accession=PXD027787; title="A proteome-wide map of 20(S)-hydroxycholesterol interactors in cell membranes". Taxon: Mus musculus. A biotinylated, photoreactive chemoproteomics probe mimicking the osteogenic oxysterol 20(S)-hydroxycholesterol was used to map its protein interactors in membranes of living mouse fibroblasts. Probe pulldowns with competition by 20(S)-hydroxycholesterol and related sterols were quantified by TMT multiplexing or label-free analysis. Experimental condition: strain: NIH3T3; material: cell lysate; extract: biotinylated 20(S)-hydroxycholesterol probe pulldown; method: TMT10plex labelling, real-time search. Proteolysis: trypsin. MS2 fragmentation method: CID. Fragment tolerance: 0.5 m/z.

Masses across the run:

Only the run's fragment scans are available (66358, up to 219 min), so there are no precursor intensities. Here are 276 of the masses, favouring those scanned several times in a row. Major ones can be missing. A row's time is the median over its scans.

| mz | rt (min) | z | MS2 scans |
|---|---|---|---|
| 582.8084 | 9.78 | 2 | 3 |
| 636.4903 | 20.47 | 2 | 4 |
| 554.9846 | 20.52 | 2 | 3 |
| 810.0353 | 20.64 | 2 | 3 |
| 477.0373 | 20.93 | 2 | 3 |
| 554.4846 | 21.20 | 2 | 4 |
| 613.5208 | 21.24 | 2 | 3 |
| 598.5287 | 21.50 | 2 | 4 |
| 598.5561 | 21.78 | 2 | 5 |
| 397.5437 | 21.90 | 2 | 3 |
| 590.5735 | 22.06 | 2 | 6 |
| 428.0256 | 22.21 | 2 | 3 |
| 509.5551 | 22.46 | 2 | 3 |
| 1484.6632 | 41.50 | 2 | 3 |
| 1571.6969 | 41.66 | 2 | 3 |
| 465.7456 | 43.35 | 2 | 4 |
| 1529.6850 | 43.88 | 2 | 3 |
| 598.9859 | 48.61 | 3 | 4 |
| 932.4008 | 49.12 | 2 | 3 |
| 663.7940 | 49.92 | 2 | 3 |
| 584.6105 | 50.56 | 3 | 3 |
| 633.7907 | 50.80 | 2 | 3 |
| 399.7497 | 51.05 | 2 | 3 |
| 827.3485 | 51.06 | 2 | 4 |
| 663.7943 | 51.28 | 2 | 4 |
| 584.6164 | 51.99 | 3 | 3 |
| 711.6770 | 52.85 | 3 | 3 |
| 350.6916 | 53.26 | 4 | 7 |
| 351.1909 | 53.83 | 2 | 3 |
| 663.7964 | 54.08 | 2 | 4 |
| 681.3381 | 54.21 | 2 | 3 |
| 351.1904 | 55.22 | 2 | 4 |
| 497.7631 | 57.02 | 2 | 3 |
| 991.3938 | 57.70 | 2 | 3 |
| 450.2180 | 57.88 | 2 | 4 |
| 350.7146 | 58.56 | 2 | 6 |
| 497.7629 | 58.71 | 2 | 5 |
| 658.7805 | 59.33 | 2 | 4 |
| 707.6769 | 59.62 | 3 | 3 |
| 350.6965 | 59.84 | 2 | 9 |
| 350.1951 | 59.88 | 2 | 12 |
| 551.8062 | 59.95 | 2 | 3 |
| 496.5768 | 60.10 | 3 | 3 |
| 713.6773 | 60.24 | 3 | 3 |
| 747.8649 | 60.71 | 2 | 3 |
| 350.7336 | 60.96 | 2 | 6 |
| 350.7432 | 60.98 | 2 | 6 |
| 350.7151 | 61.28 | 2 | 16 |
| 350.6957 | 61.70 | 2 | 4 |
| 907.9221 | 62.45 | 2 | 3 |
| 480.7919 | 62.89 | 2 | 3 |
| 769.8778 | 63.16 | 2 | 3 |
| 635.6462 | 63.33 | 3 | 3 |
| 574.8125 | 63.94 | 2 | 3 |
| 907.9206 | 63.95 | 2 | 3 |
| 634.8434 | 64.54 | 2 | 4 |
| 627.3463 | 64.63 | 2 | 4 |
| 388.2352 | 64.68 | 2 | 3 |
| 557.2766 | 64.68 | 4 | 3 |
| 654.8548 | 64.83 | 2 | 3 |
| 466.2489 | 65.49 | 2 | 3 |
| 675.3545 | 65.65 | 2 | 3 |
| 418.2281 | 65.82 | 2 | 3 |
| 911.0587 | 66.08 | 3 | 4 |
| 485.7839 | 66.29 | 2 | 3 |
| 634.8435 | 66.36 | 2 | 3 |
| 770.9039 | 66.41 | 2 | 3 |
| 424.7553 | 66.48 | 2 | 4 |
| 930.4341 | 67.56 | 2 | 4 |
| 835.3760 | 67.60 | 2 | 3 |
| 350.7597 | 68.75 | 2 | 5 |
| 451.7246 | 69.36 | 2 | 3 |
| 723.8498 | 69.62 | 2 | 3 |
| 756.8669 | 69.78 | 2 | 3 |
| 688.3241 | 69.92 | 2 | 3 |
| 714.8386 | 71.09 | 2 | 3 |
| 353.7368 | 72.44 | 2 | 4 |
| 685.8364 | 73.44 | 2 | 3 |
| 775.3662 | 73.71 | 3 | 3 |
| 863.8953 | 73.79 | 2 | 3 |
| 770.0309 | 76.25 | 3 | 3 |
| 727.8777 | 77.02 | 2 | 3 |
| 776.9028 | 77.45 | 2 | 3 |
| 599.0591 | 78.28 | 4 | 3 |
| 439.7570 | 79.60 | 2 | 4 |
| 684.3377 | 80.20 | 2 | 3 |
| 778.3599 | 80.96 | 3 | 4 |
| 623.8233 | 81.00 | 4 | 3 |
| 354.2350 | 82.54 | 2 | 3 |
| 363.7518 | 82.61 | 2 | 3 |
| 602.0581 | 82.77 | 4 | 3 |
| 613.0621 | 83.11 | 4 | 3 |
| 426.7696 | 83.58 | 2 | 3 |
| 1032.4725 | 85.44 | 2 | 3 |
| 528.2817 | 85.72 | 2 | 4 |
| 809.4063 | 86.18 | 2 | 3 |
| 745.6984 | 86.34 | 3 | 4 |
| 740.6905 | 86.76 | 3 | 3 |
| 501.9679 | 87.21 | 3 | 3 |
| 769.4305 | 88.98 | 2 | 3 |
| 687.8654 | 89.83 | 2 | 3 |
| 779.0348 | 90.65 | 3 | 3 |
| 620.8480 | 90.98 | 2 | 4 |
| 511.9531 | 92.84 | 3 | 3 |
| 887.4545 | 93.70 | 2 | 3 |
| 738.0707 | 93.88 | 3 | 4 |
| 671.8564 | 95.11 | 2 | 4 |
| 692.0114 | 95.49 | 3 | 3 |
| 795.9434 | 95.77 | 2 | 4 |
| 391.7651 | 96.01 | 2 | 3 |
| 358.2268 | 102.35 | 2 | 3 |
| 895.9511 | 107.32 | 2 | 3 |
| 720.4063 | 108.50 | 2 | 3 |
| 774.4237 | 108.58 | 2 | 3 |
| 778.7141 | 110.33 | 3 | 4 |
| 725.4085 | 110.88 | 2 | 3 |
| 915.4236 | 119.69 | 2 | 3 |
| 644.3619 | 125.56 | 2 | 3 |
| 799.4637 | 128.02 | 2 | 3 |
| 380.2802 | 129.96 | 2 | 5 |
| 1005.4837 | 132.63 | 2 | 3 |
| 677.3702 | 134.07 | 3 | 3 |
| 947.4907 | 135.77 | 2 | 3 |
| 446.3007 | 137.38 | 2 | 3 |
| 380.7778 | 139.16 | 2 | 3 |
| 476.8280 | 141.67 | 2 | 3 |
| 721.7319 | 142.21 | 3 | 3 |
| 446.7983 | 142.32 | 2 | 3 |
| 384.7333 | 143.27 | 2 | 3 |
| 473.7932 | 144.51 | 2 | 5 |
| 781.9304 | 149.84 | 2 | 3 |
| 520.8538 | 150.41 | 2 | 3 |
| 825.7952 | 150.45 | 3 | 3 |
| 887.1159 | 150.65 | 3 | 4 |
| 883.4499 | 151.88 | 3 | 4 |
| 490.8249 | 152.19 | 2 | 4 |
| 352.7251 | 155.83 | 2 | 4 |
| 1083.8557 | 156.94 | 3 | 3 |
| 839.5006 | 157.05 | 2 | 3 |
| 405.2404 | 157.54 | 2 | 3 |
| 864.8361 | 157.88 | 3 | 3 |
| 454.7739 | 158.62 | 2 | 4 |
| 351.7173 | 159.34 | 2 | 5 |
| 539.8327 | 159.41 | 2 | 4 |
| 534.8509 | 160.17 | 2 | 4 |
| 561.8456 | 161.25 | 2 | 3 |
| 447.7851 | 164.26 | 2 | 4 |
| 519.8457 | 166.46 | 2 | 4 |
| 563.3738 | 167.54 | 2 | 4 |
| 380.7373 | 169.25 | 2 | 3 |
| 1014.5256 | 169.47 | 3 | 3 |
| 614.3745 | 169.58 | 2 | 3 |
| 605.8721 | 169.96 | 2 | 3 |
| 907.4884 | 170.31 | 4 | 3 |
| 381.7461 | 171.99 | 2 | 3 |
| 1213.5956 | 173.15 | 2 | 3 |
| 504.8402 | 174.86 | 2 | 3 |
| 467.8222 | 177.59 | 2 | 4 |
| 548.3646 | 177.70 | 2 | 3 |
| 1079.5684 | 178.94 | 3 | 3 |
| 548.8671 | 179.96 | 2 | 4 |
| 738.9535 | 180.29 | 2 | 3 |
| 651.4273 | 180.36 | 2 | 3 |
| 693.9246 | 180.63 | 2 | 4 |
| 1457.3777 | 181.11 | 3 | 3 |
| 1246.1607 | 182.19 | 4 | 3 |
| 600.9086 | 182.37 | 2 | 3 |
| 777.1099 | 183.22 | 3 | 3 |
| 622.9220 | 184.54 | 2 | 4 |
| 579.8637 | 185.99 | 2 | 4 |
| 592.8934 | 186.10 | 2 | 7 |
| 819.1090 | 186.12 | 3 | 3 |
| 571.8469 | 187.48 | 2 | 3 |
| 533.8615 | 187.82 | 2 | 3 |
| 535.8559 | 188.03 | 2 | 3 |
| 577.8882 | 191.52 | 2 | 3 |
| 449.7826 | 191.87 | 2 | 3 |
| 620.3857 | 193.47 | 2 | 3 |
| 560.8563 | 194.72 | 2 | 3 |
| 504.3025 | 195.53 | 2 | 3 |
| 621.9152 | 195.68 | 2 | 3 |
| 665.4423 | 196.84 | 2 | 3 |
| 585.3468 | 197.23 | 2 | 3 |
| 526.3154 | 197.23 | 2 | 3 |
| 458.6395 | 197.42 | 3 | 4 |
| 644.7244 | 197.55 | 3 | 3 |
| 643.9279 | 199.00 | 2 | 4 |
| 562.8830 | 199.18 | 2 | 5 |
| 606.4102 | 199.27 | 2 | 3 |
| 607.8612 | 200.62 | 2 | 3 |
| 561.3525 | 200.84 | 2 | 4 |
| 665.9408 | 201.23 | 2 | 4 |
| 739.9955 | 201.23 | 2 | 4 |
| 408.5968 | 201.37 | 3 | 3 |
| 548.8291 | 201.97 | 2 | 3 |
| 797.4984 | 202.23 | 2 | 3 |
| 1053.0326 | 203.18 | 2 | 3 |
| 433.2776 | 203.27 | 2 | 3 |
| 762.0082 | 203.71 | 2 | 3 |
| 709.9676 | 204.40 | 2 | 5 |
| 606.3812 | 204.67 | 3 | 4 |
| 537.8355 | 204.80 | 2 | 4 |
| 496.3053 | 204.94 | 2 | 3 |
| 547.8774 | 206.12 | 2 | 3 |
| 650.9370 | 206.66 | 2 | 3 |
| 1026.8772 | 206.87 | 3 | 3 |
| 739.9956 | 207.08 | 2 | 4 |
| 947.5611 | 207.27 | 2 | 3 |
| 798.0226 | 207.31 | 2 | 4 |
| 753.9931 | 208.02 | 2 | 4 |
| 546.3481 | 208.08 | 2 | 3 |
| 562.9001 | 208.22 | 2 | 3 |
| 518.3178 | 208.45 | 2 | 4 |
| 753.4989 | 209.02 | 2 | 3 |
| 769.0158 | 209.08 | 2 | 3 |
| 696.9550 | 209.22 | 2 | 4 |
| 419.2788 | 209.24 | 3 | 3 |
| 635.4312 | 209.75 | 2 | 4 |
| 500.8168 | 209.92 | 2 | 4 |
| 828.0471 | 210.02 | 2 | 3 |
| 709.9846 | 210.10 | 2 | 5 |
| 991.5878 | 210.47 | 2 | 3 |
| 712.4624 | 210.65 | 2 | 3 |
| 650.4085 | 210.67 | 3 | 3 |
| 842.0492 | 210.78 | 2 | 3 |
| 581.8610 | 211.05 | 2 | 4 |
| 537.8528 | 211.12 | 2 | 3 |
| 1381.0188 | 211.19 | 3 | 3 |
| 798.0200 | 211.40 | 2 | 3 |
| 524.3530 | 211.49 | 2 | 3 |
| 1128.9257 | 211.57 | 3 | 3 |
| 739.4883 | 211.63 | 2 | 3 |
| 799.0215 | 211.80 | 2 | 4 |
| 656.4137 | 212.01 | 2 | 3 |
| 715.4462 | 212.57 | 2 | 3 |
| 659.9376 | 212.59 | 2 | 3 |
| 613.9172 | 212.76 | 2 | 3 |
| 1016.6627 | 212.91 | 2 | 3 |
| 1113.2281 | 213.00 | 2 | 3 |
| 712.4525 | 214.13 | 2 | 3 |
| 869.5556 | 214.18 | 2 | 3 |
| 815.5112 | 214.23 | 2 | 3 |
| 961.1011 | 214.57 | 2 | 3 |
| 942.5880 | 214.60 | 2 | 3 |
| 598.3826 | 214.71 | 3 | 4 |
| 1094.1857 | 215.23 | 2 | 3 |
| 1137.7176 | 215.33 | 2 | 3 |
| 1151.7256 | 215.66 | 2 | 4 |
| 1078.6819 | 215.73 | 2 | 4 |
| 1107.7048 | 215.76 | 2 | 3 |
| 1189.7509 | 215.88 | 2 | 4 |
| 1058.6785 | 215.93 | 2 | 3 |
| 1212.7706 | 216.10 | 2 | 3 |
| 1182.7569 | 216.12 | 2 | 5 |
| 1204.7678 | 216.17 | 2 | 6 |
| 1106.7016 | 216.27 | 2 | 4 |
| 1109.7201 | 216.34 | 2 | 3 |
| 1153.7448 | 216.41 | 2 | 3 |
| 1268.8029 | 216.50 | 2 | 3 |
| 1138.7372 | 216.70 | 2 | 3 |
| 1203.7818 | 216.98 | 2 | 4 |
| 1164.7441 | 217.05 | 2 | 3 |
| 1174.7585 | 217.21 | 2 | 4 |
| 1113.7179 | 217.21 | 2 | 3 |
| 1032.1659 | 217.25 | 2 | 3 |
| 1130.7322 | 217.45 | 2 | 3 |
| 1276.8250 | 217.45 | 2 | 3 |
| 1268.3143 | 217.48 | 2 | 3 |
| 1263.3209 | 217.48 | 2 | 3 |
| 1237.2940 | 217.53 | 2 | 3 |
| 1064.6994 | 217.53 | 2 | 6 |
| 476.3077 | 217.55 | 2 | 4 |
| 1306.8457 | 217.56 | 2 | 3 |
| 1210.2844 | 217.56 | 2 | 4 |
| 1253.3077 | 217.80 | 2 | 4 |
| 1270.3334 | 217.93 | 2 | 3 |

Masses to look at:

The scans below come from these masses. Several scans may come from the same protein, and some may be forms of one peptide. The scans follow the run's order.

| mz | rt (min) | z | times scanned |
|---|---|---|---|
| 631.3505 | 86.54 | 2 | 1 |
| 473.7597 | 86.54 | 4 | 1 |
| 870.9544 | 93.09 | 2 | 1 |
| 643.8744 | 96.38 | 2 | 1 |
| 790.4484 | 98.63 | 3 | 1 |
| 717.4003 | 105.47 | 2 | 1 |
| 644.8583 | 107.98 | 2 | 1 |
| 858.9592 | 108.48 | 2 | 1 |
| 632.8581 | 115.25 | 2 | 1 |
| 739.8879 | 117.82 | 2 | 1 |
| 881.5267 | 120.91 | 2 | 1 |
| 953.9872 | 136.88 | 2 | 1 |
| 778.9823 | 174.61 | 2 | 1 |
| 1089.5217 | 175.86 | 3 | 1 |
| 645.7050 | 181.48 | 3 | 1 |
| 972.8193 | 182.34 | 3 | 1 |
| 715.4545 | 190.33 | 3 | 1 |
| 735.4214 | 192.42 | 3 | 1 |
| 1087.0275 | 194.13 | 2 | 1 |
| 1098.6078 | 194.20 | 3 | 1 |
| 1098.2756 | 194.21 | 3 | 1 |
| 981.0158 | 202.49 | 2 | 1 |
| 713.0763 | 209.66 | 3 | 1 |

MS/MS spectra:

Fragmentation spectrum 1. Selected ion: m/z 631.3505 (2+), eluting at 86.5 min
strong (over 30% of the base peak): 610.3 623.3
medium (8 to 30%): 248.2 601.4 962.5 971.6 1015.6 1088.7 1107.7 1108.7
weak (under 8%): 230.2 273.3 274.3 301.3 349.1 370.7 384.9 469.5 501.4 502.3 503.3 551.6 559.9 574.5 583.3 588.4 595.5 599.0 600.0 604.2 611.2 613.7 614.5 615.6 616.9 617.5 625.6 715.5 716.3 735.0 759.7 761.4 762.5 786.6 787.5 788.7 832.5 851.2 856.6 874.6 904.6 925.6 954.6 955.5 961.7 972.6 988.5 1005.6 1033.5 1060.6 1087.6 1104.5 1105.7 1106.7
Best hit: [TMT6plex]-AAEITASVDR
Estimated probability: 99%
Protein: Tetraspanin-11 (Tspan11, Q9D1D1)
Peak assignments:
mz,ion
623.3,prec-NH3++
501.4,b3+
614.5,b4+
954.6,b8-H2O+
786.6,b6+
1087.6,b9+
961.7,y9+
955.5,b8-H2O+ 13C
301.3,b1+
761.4,y7+
787.5,b6+ 13C
715.5,b5+

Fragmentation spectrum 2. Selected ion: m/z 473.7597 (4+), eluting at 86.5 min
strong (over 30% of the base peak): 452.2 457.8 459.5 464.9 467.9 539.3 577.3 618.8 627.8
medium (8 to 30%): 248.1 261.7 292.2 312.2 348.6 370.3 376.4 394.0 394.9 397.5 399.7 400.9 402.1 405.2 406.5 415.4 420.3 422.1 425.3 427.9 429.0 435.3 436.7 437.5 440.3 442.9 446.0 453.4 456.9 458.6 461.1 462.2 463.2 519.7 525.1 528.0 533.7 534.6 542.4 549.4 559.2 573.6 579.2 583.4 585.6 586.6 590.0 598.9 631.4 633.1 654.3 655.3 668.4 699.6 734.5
Best hit: [TMT6plex]-SEHLIQTDTVNLHR
Estimated probability: 99%
Protein: Ras-related protein Rab-9A (Rab9a, Q9R0M6)
Peak assignments:
mz,ion
577.3,b8++
539.3,y4+
627.8,b9++
618.8,b9-H2O++
427.9,y7++
734.5,b11++
312.2,y2+
655.3,y11++
542.4,y9++
583.4,b3+
425.3,y3+
598.9,y10++

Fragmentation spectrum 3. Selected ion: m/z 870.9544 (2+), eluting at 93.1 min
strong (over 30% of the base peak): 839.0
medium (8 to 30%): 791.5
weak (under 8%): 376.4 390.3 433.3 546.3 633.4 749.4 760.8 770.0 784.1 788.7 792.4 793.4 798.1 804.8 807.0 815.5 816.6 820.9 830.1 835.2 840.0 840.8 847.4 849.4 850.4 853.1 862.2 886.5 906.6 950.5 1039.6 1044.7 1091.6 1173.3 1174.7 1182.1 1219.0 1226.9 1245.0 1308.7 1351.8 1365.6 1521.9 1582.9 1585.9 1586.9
Best hit: [TMT6plex]-C[Carbamidomethyl]IM[Oxidation]GQDGTSLGK[TMT6plex]
Estimated probability: 99%
Protein: Serine palmitoyltransferase 2 (Sptlc2, P97363)
Peak assignments:
mz,ion
791.5,y6+
862.2,prec-H2O++
950.5,b6+
906.6,y7+
792.4,y6+ 13C
1308.7,b10+
433.3,y2+
376.4,y1+

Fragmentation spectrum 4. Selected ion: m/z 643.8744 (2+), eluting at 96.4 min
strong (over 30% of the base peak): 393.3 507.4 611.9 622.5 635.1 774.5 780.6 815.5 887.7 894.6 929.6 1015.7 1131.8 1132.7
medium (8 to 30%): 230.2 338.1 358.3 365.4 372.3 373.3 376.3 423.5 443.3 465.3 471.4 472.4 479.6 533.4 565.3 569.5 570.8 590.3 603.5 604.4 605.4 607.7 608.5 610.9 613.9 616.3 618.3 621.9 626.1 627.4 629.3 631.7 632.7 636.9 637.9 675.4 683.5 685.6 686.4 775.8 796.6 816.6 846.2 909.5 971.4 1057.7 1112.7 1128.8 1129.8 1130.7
Best hit: [TMT6plex]-YNPAVIQPR
Estimated probability: 99%
Protein: Copper-transporting ATPase 1 (Atp7a, Q64430)
Peak assignments:
mz,ion
635.1,prec-H2O++
780.6,y7+
507.4,b2+
894.6,y8+
1015.7,b7+
774.5,b5+
887.7,b6+
393.3,b1+
365.4,a1+
604.4,b3+
1112.7,b8+
683.5,y6+
675.4,b4+

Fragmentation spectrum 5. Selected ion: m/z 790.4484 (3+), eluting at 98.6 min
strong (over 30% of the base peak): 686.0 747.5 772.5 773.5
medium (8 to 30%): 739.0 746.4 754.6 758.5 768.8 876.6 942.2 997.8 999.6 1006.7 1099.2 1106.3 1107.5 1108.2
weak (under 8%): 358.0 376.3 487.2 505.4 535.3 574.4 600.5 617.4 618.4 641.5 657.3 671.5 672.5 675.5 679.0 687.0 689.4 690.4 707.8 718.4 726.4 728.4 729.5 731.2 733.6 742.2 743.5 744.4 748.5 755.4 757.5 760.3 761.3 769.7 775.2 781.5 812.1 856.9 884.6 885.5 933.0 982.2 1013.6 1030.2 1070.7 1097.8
Best hit: [TMT6plex]-QEIGNLDK[TMT6plex]HEELEK[TMT6plex]
Estimated probability: 99%
Protein: Serine palmitoyltransferase 2 (Sptlc2, P97363)
Peak assignments:
mz,ion
747.5,y4+
686.0,y7++
999.6,b7+
876.6,y5+ or b11++
997.8,b13++ or y13-H2O++
942.2,y12++
1006.7,y13++
376.3,y1+
679.0,b8++
885.5,y11++
487.2,b2+
618.4,y3+
748.5,y4+ 13C
812.1,b10++
505.4,y2+
884.6,b6+
1013.6,y6+

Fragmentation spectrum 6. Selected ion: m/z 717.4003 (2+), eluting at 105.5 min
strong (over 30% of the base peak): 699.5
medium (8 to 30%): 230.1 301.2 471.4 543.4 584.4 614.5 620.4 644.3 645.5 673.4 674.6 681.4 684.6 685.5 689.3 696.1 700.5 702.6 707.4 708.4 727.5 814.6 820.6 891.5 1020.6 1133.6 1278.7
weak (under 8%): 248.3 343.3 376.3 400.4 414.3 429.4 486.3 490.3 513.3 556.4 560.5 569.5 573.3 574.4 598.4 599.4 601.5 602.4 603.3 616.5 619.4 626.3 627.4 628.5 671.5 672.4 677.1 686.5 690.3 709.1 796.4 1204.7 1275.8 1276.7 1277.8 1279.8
Best hit: [TMT6plex]-AIEAISPGQYR
Estimated probability: 99%
Protein: Copper-transporting ATPase 1 (Atp7a, Q64430)
Peak assignments:
mz,ion
699.5,a5+
814.6,b6+
1020.6,y9+
891.5,y8+
614.5,b4+
708.4,prec-H2O++
543.4,b3+
1133.6,y10+
620.4,y5+
689.3,y6-H2O+
727.5,b5+
820.6,y7+
301.2,b1+
707.4,y6+
602.4,y5-H2O+
414.3,b2+

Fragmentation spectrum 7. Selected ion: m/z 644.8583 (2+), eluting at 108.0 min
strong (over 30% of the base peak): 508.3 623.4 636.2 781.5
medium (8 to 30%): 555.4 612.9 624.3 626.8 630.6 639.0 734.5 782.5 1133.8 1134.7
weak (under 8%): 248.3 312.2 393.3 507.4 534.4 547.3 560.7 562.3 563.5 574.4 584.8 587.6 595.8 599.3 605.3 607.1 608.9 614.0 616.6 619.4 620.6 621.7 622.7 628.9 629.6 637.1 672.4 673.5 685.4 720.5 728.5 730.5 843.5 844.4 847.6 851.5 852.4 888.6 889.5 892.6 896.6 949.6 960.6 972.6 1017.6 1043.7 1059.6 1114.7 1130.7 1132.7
Best hit: [TMT6plex]-YDPEIIGPR
Estimated probability: 99%
Protein: Copper-transporting ATPase 1 (Atp7a, Q64430)
Peak assignments:
mz,ion
781.5,y7+
508.3,b2+
636.2,prec-H2O++
734.5,b4+
555.4,y5+
782.5,y7+ 13C
1114.7,b8+
960.6,b6+
847.6,b5+
605.3,b3+
1017.6,b7+
896.6,y8+
393.3,b1+
312.2,y3-NH3+

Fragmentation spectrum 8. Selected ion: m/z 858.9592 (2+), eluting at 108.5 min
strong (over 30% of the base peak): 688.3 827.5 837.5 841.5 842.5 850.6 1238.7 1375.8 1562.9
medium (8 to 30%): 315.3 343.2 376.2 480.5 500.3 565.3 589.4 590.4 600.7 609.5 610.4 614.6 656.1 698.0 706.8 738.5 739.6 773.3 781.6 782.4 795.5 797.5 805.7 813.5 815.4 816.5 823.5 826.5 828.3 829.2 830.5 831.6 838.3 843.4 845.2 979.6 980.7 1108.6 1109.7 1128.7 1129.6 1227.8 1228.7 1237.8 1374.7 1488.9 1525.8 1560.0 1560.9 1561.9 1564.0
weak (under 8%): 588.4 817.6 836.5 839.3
Best hit: [TMT6plex]-LHEENFEVTTLR
Estimated probability: 99%
Protein: CCA tRNA nucleotidyltransferase 1, mitochondrial (Trnt1, Q8K1J6)
Peak assignments:
mz,ion
343.2,b1+
1108.6,y9+
1128.7,b7+
738.5,b4+
979.6,y8+
1374.7,y11+
589.4,y5+
480.5,b2+
1237.8,y10+
1525.8,b11-NH3+
315.3,a1+
609.5,b3+
1227.8,b8+

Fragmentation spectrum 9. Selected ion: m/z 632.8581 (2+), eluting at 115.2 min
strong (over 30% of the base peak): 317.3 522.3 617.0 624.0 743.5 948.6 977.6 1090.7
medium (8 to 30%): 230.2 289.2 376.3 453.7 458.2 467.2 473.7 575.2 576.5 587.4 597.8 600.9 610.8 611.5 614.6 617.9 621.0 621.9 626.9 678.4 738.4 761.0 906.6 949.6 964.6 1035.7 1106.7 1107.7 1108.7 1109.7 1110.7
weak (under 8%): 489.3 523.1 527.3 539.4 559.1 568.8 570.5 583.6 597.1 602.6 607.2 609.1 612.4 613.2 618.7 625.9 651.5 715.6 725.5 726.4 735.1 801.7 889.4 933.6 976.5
Best hit: [TMT6plex]-SPLSEYALR
Estimated probability: 99%
Protein: Small ribosomal subunit protein mS33 (Mrps33, Q9D2R8)
Peak assignments:
mz,ion
948.6,y8+
624.0,prec-H2O++
743.5,b5+
522.3,y4+
977.6,b7+
1090.7,b8+
317.3,b1+
906.6,b6+
289.2,a1+
949.6,y8+ 13C
738.4,y6+
651.5,y5+
725.5,b5-H2O+
715.6,a5+
527.3,b3+

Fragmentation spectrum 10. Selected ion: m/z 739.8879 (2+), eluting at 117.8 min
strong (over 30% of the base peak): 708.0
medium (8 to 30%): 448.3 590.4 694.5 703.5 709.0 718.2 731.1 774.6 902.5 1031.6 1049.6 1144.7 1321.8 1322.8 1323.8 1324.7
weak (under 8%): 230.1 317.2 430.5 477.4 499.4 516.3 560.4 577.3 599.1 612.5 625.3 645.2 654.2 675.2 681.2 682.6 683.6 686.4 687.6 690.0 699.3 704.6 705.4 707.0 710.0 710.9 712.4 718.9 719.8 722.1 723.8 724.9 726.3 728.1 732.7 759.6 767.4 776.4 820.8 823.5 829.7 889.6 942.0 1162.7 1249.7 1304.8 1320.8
Best hit: [TMT6plex]-SLC[Carbamidomethyl]LAQEIC[Carbamidomethyl]R
Estimated probability: 99%
Protein: Malonate--CoA ligase ACSF3, mitochondrial (Acsf3, Q3URE1)
Peak assignments:
mz,ion
731.1,prec-H2O++
1031.6,b7+
1049.6,y8+
774.6,b5+
1144.7,b8+
902.5,b6+
448.3,y3+
703.5,b4+
590.4,b3+
1162.7,y9+
776.4,y6+
1304.8,b9+
889.6,y7+
560.4,y4-NH3+
705.4,y5+
430.5,b2+
704.6,b4+ 13C
577.3,y4+

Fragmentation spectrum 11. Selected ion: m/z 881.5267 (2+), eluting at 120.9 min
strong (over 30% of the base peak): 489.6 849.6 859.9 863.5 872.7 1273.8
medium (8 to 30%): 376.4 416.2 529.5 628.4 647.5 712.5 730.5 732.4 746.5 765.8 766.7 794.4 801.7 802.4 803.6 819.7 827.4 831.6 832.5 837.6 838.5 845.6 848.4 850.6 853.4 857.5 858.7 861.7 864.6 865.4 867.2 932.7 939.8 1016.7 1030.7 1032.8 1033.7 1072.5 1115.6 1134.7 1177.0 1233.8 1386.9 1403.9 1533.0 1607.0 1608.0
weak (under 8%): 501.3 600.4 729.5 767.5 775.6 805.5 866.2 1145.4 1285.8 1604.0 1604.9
Best hit: [TMT6plex]-TAQSIASQVGITK[TMT6plex]
Estimated probability: 99%
Protein: a variant or close relative of Copper-transporting ATPase 1 (Atp7a, Q64430)
Peak assignments:
mz,ion
872.7,prec-H2O++
1032.8,y8+
376.4,y1+
647.5,y4+
801.7,b6+
1115.6,b9+
746.5,y5+
1386.9,b12+
1033.7,y8+ 13C
730.5,b5+
712.5,b5-H2O+
1016.7,b8+
857.5,y6-NH3+
600.4,b4-NH3+
729.5,y5-NH3+
1285.8,b11+

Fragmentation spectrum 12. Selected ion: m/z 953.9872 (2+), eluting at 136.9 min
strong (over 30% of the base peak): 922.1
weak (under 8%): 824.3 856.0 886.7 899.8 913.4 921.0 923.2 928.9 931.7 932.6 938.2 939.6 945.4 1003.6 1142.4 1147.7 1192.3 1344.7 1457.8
Best hit: [TMT6plex]-GVINM[Oxidation]GSYNYLGFAR
Estimated probability: 90%
Protein: Serine palmitoyltransferase 2 (Sptlc2, P97363)
Peak assignments: no ion series assigned

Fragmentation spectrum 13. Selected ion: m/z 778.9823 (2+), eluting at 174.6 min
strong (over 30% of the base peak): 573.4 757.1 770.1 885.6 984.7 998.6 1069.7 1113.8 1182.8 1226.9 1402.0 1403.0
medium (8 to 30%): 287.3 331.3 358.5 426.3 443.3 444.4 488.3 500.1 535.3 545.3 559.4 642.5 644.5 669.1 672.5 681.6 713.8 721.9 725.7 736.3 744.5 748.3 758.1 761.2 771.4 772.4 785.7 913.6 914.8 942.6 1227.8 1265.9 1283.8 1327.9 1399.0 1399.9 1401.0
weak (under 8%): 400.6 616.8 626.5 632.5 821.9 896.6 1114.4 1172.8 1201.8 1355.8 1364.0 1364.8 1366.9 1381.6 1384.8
Best hit: [TMT6plex]-TLEAQIIALTVR
Estimated probability: 99%
Protein: Small ribosomal subunit protein uS15m (Mrps15, Q9DC71)
Peak assignments:
mz,ion
770.1,prec-H2O++
984.7,y9+
573.4,b3+
1226.9,y11+
885.6,b6+
1113.8,y10+
998.6,b7+
1182.8,b9+
1069.7,b8+
644.5,b4+
913.6,y8+
672.5,y6+
1265.9,b10-H2O+
772.4,b5+
559.4,y5+
331.3,b1+
785.7,y7+
744.5,a5+
1227.8,y11+ 13C
1283.8,b10+
914.8,y8+ 13C
426.3,b2-H2O+
545.3,a3+
488.3,y4+
626.5,b4-H2O+
896.6,y8-NH3+

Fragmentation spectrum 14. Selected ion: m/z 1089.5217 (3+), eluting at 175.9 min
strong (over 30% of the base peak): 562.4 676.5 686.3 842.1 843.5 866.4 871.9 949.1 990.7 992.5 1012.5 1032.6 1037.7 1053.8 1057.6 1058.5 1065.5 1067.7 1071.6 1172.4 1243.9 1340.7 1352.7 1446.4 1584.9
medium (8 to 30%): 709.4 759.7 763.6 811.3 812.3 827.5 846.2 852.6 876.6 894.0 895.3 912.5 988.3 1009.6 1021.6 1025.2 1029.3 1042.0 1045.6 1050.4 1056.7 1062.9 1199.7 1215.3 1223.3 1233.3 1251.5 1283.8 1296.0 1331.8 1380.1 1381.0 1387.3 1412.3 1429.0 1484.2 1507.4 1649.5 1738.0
Best hit: [TMT6plex]-GSDC[Carbamidomethyl]C[Carbamidomethyl]LLTFSVDDSQSFQNLSNWK[TMT6plex]
Estimated probability: 90%
Protein: Ras-related protein Rab-9A (Rab9a, Q9R0M6)
Peak assignments:
mz,ion
949.1,y14++
1243.9,b20-H2O++
1352.7,y9+
1446.4,b23++
990.7,y6+
842.1,y12++
992.5,y15++ or b16-H2O++
676.5,y3+
562.4,y2+
1584.9,b12+
894.0,b14++
1283.8,b9+
763.6,y4+
1296.0,b21++
1381.0,y21-H2O++
876.6,y5+

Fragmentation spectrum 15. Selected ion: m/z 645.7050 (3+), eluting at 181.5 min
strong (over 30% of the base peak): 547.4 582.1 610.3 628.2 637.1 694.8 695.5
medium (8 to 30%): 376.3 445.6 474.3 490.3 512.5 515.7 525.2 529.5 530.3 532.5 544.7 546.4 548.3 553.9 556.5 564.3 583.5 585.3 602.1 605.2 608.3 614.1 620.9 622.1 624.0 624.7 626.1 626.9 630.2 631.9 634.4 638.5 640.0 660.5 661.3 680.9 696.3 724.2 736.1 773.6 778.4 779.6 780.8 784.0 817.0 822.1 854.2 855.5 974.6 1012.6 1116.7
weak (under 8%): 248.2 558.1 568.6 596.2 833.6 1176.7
Best hit: [TMT6plex]-EPESFPFVILGNK[TMT6plex]
Estimated probability: 99%
Protein: Ras-related protein Rab-9A (Rab9a, Q9R0M6)
Peak assignments:
mz,ion
547.4,y3+
582.1,b8++
694.8,b10++
548.3,y3+ 13C
530.3,y3-NH3+
773.6,y5+
638.5,b9++
490.3,y2+
660.5,y4+
376.3,y1+
640.0,prec-H2O+++
1116.7,y8+
585.3,b3+
532.5,b7++

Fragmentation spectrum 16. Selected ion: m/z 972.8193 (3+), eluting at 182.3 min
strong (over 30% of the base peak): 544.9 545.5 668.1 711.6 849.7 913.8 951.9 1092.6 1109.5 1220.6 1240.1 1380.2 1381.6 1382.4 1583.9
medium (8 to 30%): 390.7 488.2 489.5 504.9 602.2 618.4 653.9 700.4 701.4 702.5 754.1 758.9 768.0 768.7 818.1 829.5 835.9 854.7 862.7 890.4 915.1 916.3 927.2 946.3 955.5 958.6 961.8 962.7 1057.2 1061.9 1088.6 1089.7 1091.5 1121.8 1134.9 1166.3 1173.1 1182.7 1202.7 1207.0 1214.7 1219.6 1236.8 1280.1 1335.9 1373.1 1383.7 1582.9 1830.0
Best hit: [TMT6plex]-EEQK[TMT6plex]DFVSLYQDFENFYTR
Estimated probability: 99%
Protein: Serine palmitoyltransferase 2 (Sptlc2, P97363)
Peak assignments:
mz,ion
544.9,b5++
1382.4,y10+
849.7,b10++
668.1,b7++
1109.5,b14++
913.8,b11++
711.6,b8++
1240.1,b16++
618.4,b6++
1219.6,y9+
1091.5,y8+
700.4,y5+
768.0,b9++ or y16+++
1088.6,b5+
1166.3,b15++
915.1,y14++
829.5,y6+
1089.7,b5+ 13C
488.2,b2+
1582.9,y12+
955.5,b4-H2O+
1280.1,y18++

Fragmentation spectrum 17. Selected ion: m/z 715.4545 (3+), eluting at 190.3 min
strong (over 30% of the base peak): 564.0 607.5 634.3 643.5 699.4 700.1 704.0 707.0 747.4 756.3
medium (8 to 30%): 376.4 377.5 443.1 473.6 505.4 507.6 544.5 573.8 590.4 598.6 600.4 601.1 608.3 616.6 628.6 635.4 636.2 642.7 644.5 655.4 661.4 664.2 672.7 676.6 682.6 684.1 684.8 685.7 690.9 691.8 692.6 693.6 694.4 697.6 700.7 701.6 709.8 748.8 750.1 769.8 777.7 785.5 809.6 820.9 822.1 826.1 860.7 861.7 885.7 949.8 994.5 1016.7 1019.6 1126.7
Best hit: [TMT6plex]-K[TMT6plex]LALELSALIEEK[TMT6plex]
Estimated probability: 99%
Protein: Melanoma inhibitory activity protein 2 (Mia2, Q91ZV0)
Peak assignments:
mz,ion
634.3,y3+
756.3,b10++
607.5,b7++
699.4,b9++
747.4,y4+
564.0,b6++
635.4,y3+ 13C
505.4,y2+
860.7,y5+
507.6,b5++
376.4,y1+
709.8,prec-H2O+++
861.7,y5+ 13C
443.1,b4++
1126.7,b6+
700.7,b2+

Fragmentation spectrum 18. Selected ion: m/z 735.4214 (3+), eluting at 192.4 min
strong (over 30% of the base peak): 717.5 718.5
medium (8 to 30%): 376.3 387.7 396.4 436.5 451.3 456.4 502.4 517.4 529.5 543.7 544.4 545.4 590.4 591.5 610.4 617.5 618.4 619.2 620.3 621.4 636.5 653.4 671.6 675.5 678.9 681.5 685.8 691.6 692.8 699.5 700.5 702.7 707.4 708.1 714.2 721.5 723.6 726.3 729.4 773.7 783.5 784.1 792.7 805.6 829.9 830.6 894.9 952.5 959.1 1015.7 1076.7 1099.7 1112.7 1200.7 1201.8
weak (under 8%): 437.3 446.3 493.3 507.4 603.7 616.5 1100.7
Best hit: [TMT6plex]-LIPHTVLTFM[Oxidation]FLEQLR as its M+1 isotope
Estimated probability: 99%
Protein: Mitochondrial dicarboxylate carrier (Slc25a10, Q9QZD8)
Peak assignments:
mz,ion
894.9,b13++
773.7,b11++
396.4,b5++
1200.7,y9+
502.4,b7++
729.4,prec-H2O+++
829.9,b12++
1099.7,y8+
952.5,y7+
805.6,y6+
456.4,b2+

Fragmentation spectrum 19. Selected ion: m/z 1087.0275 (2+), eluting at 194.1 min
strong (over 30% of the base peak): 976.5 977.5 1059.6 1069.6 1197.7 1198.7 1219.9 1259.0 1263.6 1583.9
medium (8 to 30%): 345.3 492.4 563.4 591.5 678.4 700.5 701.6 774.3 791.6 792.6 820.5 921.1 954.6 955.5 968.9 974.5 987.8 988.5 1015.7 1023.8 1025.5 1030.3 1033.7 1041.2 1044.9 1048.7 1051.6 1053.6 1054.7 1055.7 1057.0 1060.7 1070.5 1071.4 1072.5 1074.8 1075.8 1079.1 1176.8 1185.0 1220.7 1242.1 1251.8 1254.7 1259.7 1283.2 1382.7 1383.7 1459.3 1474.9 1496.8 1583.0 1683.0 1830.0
Relative to scan 16, the neutral mass is about 743.40 Da lighter. Recurring here: scan 16's y5+, y9+, y10+ and y12+. Shifted by that mass: scan 16's b5+ to 345.3 (b1+ here).
Best hit: [TMT6plex]-DFVSLYQDFENFYTR
Estimated probability: 99%
Protein: Serine palmitoyltransferase 2 (Sptlc2, P97363)
Peak assignments:
mz,ion
976.5,y7+
1197.7,b8+
1198.7,b8+ 13C
1219.9,y9+
954.6,b6+
791.6,b5+
1382.7,y10+
591.5,b3+
1583.0,y12+
678.4,b4+
700.5,y5+
492.4,b2+
345.3,b1+
563.4,a3+
792.6,b5+ 13C

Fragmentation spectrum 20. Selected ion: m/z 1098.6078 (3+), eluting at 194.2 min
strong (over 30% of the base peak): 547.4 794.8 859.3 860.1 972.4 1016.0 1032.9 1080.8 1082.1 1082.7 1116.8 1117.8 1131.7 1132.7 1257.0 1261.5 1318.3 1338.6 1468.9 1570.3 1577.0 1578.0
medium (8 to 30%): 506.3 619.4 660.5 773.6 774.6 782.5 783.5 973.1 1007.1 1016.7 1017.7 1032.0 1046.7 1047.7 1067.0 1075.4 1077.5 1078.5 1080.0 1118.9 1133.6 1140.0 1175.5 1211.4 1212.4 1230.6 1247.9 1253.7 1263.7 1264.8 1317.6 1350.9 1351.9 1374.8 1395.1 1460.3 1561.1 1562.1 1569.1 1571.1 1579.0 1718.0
Best hit: unidentified

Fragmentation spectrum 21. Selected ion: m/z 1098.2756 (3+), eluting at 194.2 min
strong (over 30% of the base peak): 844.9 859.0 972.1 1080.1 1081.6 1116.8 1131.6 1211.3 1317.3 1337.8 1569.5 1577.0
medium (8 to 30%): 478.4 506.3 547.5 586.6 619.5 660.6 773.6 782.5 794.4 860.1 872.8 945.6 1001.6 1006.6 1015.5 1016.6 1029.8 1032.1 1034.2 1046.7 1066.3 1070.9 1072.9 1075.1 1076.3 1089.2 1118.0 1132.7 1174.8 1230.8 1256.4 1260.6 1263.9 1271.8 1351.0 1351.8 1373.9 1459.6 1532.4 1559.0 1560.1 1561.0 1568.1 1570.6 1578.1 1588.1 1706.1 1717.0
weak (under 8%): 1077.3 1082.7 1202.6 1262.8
Compared with scan 15, this peptide measures about 1357.71 Da heavier. The peaks in common include that scan's y3+, y4+, y5+ and y8+. Shifted by that mass, divided by the ion's charge: scan 15's b7++ to 1211.3 (b16++ here), b8++ to 1260.6 (b17++ here), b9++ to 1317.3 (b18++ here), b10++ to 1373.9 (b19++ here).
Best hit: [TMT6plex]-EFIYYADVK[TMT6plex]EPESFPFVILGNK[TMT6plex]
Estimated probability: 99%
Protein: Ras-related protein Rab-9A (Rab9a, Q9R0M6)
Peak assignments:
mz,ion
859.0,b10++
1131.6,b7+
1081.6,y15++
1116.8,y8+
1577.0,y12+
1080.1,b14-H2O++
1211.3,b16++
1337.8,y19++
1317.3,b18++
972.1,b12++
660.6,y4+
1015.5,b13++
1260.6,b17++
619.5,b3+
1256.4,y18++
773.6,y5+
1263.9,y9+
1373.9,b19++
1459.6,b21++
782.5,b4+
1351.0,y10+
1706.1,y13+
547.5,y3+
506.3,b2+
1072.9,y15-H2O++
872.8,y6+
1174.8,y17++
1230.8,b8+
1006.6,b13-H2O++
945.6,b5+
1559.0,y12-H2O+
1717.0,b10+
478.4,a2+
1089.2,b14++
1578.1,y12+ 13C
1588.1,b9+
1132.7,b7+ 13C

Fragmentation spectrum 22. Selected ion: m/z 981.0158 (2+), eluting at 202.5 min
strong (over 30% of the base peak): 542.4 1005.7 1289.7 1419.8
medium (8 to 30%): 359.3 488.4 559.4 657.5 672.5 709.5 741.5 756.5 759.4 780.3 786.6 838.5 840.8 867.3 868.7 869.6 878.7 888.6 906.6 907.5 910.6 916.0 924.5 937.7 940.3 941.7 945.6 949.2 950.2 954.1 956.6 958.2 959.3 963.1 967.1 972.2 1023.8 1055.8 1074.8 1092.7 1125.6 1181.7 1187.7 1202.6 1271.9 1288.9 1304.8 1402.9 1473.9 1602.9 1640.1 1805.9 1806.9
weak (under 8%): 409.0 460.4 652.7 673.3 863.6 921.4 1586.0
Best hit: [TMT6plex]-EEALSFVSLVDGYFR
Estimated probability: 99%
Protein: Tyrosine-protein kinase JAK1 (Jak1, P52332)
Peak assignments:
mz,ion
1419.8,b11+
542.4,y4+
1289.7,y11+
1005.7,b7+
488.4,b2+
672.5,b4+
972.2,prec-H2O++
1473.9,y13+
956.6,y8+
1202.6,y10+
1055.8,y9+
1402.9,y12+
888.6,b6-H2O+
559.4,b3+
1602.9,y14+
906.6,b6+
759.4,b5+
1187.7,b9-H2O+
1304.8,b10+
1092.7,b8+
359.3,b1+
756.5,y6+
741.5,b5-H2O+
878.7,a6+
869.6,y7+
1640.1,b13+
907.5,b6+ 13C
657.5,y5+
460.4,a2+
673.3,b4+ 13C
1586.0,y14-NH3+

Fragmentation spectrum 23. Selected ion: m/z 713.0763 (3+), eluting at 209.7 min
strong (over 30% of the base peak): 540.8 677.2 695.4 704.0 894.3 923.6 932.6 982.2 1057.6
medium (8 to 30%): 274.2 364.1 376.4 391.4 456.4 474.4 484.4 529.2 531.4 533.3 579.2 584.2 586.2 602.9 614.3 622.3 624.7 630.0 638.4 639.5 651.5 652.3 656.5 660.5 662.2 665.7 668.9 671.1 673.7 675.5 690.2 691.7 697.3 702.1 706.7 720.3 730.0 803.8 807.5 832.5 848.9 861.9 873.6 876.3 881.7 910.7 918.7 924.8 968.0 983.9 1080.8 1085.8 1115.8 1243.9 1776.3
Best hit: [TMT6plex]-ILILVEGIYSM[Oxidation]EGSIVR
Estimated probability: 99%
Protein: Serine palmitoyltransferase 2 (Sptlc2, P97363)
Peak assignments:
mz,ion
982.2,b16++
923.6,b15-H2O++
540.8,b8++
1057.6,y9+
894.3,y8+
932.6,b15++
876.3,b14++
832.5,b13++ or y15-H2O++
1080.8,b8+
910.7,b6+
529.2,y9++
531.4,y5+
807.5,y7+
274.2,y2+
1243.9,b9+
586.2,y10++
660.5,y6+
474.4,y4+
456.4,b2+

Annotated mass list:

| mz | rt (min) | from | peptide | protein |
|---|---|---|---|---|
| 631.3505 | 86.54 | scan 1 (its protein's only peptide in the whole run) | [TMT6plex]-AAEITASVDR | Tspan11 (rests on one peptide) |
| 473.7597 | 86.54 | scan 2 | [TMT6plex]-SEHLIQTDTVNLHR | Rab9a |
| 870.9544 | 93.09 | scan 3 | [TMT6plex]-C[Carbamidomethyl]IM[Oxidation]GQDGTSLGK[TMT6plex] | Sptlc2 |
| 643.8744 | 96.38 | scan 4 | [TMT6plex]-YNPAVIQPR | Atp7a |
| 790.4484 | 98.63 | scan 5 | [TMT6plex]-QEIGNLDK[TMT6plex]HEELEK[TMT6plex] | Sptlc2 |
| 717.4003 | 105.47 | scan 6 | [TMT6plex]-AIEAISPGQYR | Atp7a |
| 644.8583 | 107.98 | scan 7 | [TMT6plex]-YDPEIIGPR | Atp7a |
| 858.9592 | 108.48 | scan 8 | [TMT6plex]-LHEENFEVTTLR | Trnt1 |
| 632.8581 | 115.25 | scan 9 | [TMT6plex]-SPLSEYALR | Mrps33 |
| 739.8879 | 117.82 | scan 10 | [TMT6plex]-SLC[Carbamidomethyl]LAQEIC[Carbamidomethyl]R | Acsf3 |
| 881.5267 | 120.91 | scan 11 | [TMT6plex]-TAQSIASQVGITK[TMT6plex] | a variant or close relative of Atp7a |
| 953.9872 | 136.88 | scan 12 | [TMT6plex]-GVINM[Oxidation]GSYNYLGFAR | Sptlc2 |
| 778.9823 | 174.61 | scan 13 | [TMT6plex]-TLEAQIIALTVR | Mrps15 |
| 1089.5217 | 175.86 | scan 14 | [TMT6plex]-GSDC[Carbamidomethyl]C[Carbamidomethyl]LLTFSVDDSQSFQNLSNWK[TMT6plex] | Rab9a |
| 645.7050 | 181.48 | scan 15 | [TMT6plex]-EPESFPFVILGNK[TMT6plex] | Rab9a |
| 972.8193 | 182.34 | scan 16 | [TMT6plex]-EEQK[TMT6plex]DFVSLYQDFENFYTR | Sptlc2 |
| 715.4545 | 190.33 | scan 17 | [TMT6plex]-K[TMT6plex]LALELSALIEEK[TMT6plex] | Mia2 |
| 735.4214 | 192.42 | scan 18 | [TMT6plex]-LIPHTVLTFM[Oxidation]FLEQLR as its M+1 isotope | Slc25a10 |
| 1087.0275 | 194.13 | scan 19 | [TMT6plex]-DFVSLYQDFENFYTR | Sptlc2 |
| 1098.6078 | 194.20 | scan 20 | unknown | - |
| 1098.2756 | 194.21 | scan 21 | [TMT6plex]-EFIYYADVK[TMT6plex]EPESFPFVILGNK[TMT6plex] | Rab9a |
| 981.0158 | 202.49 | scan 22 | [TMT6plex]-EEALSFVSLVDGYFR | Jak1 |
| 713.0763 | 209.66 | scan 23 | [TMT6plex]-ILILVEGIYSM[Oxidation]EGSIVR | Sptlc2 |

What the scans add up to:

- Scans 2, 14, 15 and 21: 4 peptides of Ras-related protein Rab-9A (Rab9a, Q9R0M6). These scans cover residues 79-102, 104-125 and 179-192 of its 201 residues.
- Scans 3, 5, 12, 16, 19 and 23: 6 peptides of Serine palmitoyltransferase 2 (Sptlc2, P97363). These scans cover residues 104-122, 167-181, 206-219, 308-324 and 423-434 of its 560 residues.
- Scans 4, 6, 7 and 11: 4 peptides of Copper-transporting ATPase 1 (Atp7a, Q64430) or of its close relatives.